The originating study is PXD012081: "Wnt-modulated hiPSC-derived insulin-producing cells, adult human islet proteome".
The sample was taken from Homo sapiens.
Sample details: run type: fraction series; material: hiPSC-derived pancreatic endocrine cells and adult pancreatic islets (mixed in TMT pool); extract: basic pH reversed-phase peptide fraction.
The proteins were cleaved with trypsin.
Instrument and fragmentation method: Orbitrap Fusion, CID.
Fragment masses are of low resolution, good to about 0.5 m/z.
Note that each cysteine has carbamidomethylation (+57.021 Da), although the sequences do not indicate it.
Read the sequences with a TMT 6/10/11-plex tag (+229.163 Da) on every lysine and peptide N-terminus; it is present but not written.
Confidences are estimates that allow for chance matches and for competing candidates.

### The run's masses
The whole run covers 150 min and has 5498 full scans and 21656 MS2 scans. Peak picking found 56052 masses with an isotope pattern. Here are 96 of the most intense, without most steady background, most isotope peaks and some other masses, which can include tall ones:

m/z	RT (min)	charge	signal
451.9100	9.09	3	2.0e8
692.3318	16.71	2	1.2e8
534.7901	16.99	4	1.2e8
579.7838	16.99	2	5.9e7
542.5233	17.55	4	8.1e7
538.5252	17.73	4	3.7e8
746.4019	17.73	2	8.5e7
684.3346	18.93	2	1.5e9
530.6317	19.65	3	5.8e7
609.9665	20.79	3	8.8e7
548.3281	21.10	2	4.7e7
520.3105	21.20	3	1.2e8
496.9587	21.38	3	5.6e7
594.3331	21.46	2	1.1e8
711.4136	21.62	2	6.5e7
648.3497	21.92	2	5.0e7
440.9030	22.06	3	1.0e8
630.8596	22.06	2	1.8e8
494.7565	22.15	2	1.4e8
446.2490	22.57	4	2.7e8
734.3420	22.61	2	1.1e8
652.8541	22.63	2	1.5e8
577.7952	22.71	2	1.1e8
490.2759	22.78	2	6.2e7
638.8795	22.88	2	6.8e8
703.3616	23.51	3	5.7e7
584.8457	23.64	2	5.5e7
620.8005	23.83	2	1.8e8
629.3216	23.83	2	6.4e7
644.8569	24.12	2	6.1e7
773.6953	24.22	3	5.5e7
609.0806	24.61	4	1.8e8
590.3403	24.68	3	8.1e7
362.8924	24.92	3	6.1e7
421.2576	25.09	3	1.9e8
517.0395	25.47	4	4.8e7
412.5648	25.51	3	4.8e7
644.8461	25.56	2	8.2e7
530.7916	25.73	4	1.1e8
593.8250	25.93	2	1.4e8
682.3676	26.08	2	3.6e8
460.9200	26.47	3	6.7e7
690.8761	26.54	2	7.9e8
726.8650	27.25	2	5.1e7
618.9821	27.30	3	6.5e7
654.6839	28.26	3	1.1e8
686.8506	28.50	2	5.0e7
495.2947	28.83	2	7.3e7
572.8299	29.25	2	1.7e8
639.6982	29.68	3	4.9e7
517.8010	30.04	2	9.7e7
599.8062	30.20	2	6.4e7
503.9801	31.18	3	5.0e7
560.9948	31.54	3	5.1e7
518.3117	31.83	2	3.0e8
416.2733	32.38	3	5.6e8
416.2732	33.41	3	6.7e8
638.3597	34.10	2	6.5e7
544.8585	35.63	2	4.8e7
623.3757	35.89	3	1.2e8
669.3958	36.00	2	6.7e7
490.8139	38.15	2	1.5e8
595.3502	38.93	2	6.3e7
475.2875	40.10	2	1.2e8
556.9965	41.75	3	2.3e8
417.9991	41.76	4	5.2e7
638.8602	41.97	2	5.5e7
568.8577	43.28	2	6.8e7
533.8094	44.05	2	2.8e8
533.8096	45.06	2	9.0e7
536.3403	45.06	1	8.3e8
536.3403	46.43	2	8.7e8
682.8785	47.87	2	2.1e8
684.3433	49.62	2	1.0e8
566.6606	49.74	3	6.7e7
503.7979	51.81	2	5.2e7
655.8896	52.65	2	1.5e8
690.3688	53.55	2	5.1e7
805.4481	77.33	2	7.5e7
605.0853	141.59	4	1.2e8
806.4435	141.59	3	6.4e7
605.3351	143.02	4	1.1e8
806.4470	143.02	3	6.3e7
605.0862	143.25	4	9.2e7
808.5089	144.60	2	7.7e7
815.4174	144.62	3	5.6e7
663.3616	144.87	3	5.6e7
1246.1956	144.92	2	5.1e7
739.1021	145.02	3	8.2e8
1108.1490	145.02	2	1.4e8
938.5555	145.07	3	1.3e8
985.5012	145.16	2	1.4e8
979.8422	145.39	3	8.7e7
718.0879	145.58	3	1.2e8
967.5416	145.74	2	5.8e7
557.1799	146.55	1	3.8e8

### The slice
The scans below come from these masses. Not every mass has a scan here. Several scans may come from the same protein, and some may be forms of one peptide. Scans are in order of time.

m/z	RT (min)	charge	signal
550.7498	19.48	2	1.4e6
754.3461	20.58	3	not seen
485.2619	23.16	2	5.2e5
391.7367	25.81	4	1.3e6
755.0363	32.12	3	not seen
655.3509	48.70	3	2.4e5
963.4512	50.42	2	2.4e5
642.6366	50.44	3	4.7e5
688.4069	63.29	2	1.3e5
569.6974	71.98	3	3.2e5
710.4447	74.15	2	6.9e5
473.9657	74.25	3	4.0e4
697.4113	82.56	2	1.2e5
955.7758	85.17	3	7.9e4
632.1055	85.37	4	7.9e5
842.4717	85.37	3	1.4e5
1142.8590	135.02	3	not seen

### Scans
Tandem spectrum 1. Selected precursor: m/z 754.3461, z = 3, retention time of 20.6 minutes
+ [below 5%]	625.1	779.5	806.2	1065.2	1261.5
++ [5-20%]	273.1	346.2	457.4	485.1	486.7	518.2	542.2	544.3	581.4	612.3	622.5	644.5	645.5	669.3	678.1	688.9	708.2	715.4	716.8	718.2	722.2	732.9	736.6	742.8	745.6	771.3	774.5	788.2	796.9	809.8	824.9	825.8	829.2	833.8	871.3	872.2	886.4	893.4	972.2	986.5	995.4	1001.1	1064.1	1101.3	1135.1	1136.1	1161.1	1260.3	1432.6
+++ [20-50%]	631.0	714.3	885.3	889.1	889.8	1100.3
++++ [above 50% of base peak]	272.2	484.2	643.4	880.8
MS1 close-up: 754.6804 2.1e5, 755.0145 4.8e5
Putative peptide: VQSVAGNSQCGDCGQPDPR
How sure: high, 99%
Fragment ions: {"272.2": "y2", "457.4": "b2", "484.2": "y4", "485.1": "y4 isotope", "544.3": "b3", "581.4": "y10++", "612.3": "y5", "631.0": "b10++", "643.4": "b4", "644.5": "b4 isotope", "669.3": "y6", "688.9": "y12++", "714.3": "b5", "715.4": "b5 isotope", "716.8": "b12++", "771.3": "b6", "774.5": "y14++", "796.9": "b13++", "809.8": "y15++", "829.2": "y7", "885.3": "b7", "886.4": "b7 isotope", "889.8": "b15++", "972.2": "b8", "986.5": "b17-H2O++", "995.4": "b17++", "1001.1": "y9", "1260.3": "b10", "1261.5": "b10 isotope", "1432.6": "b12"}

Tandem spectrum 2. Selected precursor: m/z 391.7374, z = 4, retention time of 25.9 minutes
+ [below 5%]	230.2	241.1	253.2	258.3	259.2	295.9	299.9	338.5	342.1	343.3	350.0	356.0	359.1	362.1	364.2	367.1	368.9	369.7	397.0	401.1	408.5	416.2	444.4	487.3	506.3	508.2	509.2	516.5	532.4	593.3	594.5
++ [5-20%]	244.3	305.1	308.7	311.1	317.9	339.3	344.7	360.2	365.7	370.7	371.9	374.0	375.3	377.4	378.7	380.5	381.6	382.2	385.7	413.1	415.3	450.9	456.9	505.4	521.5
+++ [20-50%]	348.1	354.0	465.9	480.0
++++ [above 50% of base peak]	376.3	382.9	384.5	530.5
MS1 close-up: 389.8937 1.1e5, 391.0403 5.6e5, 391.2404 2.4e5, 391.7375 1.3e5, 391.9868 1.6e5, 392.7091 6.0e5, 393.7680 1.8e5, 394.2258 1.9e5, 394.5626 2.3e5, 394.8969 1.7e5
Putative peptide: LLHHVTEEK
How sure: fairly high, 85%
Alternative assignments: something else - very low, 15%
Fragment ions: {"311.1": "b6+++", "343.3": "b1", "354.0": "b7+++", "365.7": "b4++", "376.3": "y1", "377.4": "y1 isotope", "415.3": "b5++", "456.9": "b6-H2O++", "465.9": "b6++", "505.4": "y2", "506.3": "y2 isotope", "521.5": "b7-H2O++", "530.5": "b7++"}

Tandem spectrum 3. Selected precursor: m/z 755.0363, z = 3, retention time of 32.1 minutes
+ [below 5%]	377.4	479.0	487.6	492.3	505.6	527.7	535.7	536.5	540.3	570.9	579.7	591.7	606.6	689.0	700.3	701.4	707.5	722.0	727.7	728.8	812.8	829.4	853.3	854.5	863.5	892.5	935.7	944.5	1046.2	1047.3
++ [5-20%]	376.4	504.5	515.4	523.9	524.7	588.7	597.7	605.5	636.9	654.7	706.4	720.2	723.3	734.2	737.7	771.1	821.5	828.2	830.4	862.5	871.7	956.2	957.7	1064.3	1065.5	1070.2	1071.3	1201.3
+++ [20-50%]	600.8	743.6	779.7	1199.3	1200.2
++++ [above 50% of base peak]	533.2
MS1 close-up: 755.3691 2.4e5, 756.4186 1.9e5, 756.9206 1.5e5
Putative peptide: FYCQQNEPNM(ox)TTQK
How sure: high, 99%
Fragment ions: {"376.4": "y1", "377.4": "y1 isotope", "523.9": "y7-H2O++", "533.2": "y7++", "540.3": "b2", "597.7": "y8++", "600.8": "b7++", "605.5": "y3", "606.6": "y3 isotope", "654.7": "y9++", "700.3": "b3", "706.4": "y4", "707.5": "y4 isotope", "779.7": "b10++", "828.2": "b4", "829.4": "b4 isotope", "853.3": "y5", "862.5": "y12++", "871.7": "b12-H2O++ or b12-NH3++", "956.2": "b5", "1064.3": "y7", "1070.2": "b6", "1071.3": "b6 isotope", "1199.3": "b7", "1200.2": "b7 isotope"}

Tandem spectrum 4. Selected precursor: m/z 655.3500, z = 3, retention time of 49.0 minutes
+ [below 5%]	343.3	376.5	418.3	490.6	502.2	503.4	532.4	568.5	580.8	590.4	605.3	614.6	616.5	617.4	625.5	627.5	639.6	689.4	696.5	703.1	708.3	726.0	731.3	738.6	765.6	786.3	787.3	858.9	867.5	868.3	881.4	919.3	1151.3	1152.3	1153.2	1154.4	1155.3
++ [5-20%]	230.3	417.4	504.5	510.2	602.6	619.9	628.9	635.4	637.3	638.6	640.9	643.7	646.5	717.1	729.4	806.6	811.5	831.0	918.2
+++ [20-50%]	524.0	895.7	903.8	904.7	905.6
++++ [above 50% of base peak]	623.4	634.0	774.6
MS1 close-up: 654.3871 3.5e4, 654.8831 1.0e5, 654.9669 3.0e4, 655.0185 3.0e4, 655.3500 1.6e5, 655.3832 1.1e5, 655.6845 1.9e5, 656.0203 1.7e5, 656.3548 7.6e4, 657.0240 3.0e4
Putative peptide: LCSVKPCEDIER
How sure: high, 99%
Fragment ions: {"343.3": "b1", "417.4": "y3", "418.3": "y3 isotope", "524.0": "b5++", "532.4": "y4", "590.4": "b3", "638.6": "y8++", "689.4": "b4", "717.1": "b8++", "731.3": "y10++", "774.6": "b9++", "811.5": "y11++", "831.0": "b10++", "895.7": "b11++", "918.2": "y7", "919.3": "y7 isotope"}

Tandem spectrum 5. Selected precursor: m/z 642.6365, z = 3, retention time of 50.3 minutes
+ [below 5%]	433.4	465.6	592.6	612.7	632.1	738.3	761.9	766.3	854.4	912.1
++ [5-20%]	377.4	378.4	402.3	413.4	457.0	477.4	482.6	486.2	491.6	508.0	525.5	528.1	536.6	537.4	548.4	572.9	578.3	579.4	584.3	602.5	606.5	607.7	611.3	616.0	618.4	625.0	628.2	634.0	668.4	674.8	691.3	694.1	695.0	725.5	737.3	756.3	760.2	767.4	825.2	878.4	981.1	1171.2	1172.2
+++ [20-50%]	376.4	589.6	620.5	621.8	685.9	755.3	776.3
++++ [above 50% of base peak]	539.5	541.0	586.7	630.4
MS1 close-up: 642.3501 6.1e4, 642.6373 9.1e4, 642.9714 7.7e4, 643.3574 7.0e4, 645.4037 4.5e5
Putative peptide: FCCQSCVSEYK
How sure: high, 99%
Fragment ions: {"376.4": "y1", "378.4": "y4++", "457.0": "b5++", "508.0": "y6++", "537.4": "b2", "539.5": "y2", "586.7": "b7++", "668.4": "y3", "755.3": "y4", "756.3": "y4 isotope", "776.3": "b10++", "825.2": "b4", "854.4": "y5"}

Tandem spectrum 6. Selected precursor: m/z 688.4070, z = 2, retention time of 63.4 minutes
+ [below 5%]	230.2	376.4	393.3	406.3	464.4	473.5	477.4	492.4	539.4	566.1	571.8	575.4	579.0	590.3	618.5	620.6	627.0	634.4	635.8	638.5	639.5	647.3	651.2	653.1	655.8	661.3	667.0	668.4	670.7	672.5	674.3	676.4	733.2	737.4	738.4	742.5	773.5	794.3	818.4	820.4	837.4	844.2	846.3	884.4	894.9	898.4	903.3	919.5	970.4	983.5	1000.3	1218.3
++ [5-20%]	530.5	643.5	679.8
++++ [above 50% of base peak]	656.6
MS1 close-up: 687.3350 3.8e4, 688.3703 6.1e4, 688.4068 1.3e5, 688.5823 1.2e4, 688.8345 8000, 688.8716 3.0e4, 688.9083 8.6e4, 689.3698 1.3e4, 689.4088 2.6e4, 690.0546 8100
Putative peptide: YVM(ox)VVYK
How sure: fairly high, 90%
Fragment ions: {"376.4": "y1", "539.4": "y2", "638.5": "y3", "738.4": "b4"}

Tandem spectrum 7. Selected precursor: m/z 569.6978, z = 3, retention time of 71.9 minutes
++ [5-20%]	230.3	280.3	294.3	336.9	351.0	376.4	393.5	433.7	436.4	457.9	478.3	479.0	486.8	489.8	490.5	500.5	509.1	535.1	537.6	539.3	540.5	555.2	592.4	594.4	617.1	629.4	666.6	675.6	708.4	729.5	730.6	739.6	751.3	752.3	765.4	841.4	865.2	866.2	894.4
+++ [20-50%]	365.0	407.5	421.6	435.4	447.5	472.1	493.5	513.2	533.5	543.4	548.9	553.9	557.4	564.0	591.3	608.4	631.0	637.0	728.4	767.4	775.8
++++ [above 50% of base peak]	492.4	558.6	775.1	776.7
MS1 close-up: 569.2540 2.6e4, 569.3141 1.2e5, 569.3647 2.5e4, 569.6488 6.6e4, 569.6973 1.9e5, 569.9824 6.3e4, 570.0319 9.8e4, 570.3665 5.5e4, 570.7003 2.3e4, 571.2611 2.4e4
Putative peptide: KLLEGNFAK
How sure: high, 99%
Fragment ions: {"294.3": "b1++", "351.0": "b2++", "376.4": "y1", "407.5": "b3++", "472.1": "b4++", "500.5": "b5++", "557.4": "b6++", "564.0": "prec-H2O+++", "594.4": "y3", "631.0": "b7++", "666.6": "b8++", "708.4": "y4", "765.4": "y5", "894.4": "y6"}

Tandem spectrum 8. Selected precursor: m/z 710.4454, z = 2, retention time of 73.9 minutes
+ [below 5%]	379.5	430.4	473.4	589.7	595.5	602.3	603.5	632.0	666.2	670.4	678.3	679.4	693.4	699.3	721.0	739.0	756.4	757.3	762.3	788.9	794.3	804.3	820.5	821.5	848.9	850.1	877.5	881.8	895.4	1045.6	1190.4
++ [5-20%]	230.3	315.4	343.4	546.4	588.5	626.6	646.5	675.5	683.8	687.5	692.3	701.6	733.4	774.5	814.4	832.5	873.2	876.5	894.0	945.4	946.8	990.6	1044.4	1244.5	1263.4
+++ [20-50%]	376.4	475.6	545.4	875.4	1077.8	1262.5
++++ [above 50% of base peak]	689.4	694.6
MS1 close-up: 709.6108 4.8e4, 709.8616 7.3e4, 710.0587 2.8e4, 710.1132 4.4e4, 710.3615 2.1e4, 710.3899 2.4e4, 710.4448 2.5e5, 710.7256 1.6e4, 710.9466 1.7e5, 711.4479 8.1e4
Putative peptide: ISDTSVIVK
How sure: high, 99%
Fragment ions: {"315.4": "a1", "343.4": "b1", "376.4": "y1", "430.4": "b2", "475.6": "y2", "545.4": "b3", "546.4": "b3 isotope", "588.5": "y3", "589.7": "y3 isotope", "646.5": "b4", "687.5": "y4", "701.6": "prec-H2O++", "733.4": "b5", "756.4": "y5-H2O", "774.5": "y5", "814.4": "b6-H2O", "832.5": "b6", "875.4": "y6", "876.5": "y6 isotope", "945.4": "b7", "990.6": "y7", "1077.8": "y8"}

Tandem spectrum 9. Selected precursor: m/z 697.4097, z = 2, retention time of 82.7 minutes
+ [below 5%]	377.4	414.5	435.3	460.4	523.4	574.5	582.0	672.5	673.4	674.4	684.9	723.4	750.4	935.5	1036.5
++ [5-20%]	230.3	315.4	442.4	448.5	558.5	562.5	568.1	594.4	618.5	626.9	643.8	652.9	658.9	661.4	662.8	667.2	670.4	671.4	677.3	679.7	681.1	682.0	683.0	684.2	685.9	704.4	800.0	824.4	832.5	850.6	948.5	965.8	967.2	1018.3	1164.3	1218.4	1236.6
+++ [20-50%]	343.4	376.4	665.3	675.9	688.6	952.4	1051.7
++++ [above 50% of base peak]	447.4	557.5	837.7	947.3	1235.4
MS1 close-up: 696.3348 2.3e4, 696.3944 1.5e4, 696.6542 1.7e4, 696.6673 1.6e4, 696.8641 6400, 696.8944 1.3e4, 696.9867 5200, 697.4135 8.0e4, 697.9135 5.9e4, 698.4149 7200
Putative peptide: LVDFQDAK
How sure: high, 99%
Fragment ions: {"315.4": "a1", "343.4": "b1", "376.4": "y1", "377.4": "y1 isotope", "414.5": "a2", "442.4": "b2", "447.4": "y2", "448.5": "y2 isotope", "557.5": "b3", "558.5": "b3 isotope", "562.5": "y3", "688.6": "prec-H2O++", "704.4": "b4", "832.5": "b5", "837.7": "y5", "935.5": "y6-NH3", "952.4": "y6", "1051.7": "y7"}

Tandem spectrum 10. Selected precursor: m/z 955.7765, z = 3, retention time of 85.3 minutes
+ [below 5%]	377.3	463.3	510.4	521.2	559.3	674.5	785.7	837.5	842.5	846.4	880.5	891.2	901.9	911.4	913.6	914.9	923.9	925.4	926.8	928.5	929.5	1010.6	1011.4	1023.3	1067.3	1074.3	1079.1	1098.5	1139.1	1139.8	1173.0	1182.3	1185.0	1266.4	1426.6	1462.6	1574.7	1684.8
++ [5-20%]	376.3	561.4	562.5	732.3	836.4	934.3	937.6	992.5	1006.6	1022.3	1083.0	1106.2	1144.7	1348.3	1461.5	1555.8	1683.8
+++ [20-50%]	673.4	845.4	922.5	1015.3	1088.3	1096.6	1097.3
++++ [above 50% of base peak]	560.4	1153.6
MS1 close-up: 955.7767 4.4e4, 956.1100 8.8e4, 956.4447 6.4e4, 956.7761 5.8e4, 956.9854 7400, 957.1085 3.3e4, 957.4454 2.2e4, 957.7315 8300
Putative peptide: M(ox)ANGLIM(ox)NCCEQCGEYLPSK
How sure: high, 99%
Fragment ions: {"376.3": "y1", "463.3": "y2", "560.4": "y3", "561.4": "y3 isotope", "673.4": "y4", "674.5": "y4 isotope", "732.3": "b5", "836.4": "y5", "837.5": "y5 isotope", "842.5": "b12++", "845.4": "b6", "846.4": "b6 isotope", "880.5": "y12++", "922.5": "b13++", "937.6": "y13++", "992.5": "b7", "1006.6": "b15-H2O++", "1015.3": "b15++", "1096.6": "b16++", "1144.7": "b17-H2O++", "1153.6": "b17++", "1266.4": "b9", "1426.6": "b10", "1555.8": "b11", "1683.8": "b12", "1684.8": "b12 isotope"}

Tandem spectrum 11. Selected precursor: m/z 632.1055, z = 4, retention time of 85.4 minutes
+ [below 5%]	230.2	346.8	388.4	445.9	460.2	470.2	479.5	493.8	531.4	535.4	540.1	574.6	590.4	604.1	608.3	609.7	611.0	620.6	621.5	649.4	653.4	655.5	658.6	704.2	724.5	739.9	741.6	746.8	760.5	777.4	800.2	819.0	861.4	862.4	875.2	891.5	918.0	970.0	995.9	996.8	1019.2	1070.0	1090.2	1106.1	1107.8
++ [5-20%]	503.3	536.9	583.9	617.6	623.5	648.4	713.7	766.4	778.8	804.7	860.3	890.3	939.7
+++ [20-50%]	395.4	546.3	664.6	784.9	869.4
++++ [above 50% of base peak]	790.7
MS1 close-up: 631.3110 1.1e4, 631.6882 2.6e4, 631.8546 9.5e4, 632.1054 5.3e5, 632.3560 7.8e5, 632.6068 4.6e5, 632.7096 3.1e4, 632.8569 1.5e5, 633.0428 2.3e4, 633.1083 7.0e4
Putative peptide: KSDECKAEIELFVNR
How sure: high, 99%
Fragment ions: {"395.4": "b3++", "535.4": "y4", "536.9": "y11+++ or y9-H2O++", "546.3": "y9++ or b8+++", "583.9": "b9+++", "648.4": "y5", "649.4": "y5 isotope", "664.6": "b11+++", "713.7": "b12+++", "777.4": "y6", "784.9": "b14+++", "804.7": "y11++", "869.4": "y12++", "875.2": "b9++", "939.7": "b10++", "970.0": "y14++"}

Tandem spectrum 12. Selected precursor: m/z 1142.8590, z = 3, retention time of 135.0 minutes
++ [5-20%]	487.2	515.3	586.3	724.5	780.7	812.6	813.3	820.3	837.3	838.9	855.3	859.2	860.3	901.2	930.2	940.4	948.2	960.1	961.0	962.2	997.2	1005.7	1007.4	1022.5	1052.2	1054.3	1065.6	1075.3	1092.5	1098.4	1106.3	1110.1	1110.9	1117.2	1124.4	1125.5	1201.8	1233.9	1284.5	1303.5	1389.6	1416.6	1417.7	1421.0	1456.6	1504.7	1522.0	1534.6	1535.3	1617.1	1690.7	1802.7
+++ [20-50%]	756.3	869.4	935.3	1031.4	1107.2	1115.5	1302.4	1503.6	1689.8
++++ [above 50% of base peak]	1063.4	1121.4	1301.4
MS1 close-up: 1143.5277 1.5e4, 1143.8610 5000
Putative peptide: QEVPHDGPM(ox)CDLLWSDPEDTTGWGVSPR
How sure: high, 99%
Fragment ions: {"487.2": "b2", "515.3": "y5", "586.3": "b3", "756.3": "b11++", "820.3": "b5", "859.2": "y8", "869.4": "b13++", "935.3": "b6", "962.2": "b14++", "1054.3": "b16-H2O++", "1063.4": "b16++", "1075.3": "y10", "1233.9": "b19++", "1284.5": "b20++ or y12-NH3", "1301.4": "y12", "1302.4": "y12 isotope", "1416.6": "y13", "1417.7": "y13 isotope", "1421.0": "y25++", "1456.6": "b23++", "1503.6": "y14", "1504.7": "y14 isotope", "1534.6": "b25++", "1689.8": "y15", "1690.7": "y15 isotope", "1802.7": "y16"}

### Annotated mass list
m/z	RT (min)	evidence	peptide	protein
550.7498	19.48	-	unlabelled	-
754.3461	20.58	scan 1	VQSVAGNSQCGDCGQPDPR	ACAP3
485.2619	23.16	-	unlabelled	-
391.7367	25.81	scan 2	LLHHVTEEK	RNASEH2B
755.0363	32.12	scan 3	FYCQQNEPNM(ox)TTQK	ZMYM2
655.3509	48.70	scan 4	LCSVKPCEDIER	ACAP3
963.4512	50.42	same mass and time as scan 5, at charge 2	FCCQSCVSEYK	ZMYM2
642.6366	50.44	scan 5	FCCQSCVSEYK	ZMYM2
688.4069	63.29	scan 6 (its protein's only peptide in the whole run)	YVM(ox)VVYK	NCAPG (rests on one peptide)
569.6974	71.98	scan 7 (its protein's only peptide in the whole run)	KLLEGNFAK	RNGTT (rests on one peptide)
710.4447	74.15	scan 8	ISDTSVIVK	-
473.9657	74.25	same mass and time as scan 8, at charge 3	ISDTSVIVK	-
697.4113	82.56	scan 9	LVDFQDAK	SERPINI2
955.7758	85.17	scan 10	M(ox)ANGLIM(ox)NCCEQCGEYLPSK	ZMYM2
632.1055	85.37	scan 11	KSDECKAEIELFVNR	TM9SF2
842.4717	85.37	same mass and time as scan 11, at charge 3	KSDECKAEIELFVNR	TM9SF2
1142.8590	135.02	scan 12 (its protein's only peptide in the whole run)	QEVPHDGPM(ox)CDLLWSDPEDTTGWGVSPR	PPP4C (rests on one peptide)

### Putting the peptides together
- Scans 1 and 4: 2 peptides of Arf-GAP with coiled-coil, ANK repeat and PH domain-containing protein 3 (ACAP3, Q96P50). These scans cover residues 317-328 and 409-427 of its 834 residues.
- Scans 3, 5 and 10: 3 peptides of Zinc finger MYM-type protein 2 (ZMYM2, Q9UBW7). These scans cover residues 458-477, 493-503 and 799-812 of its 1377 residues.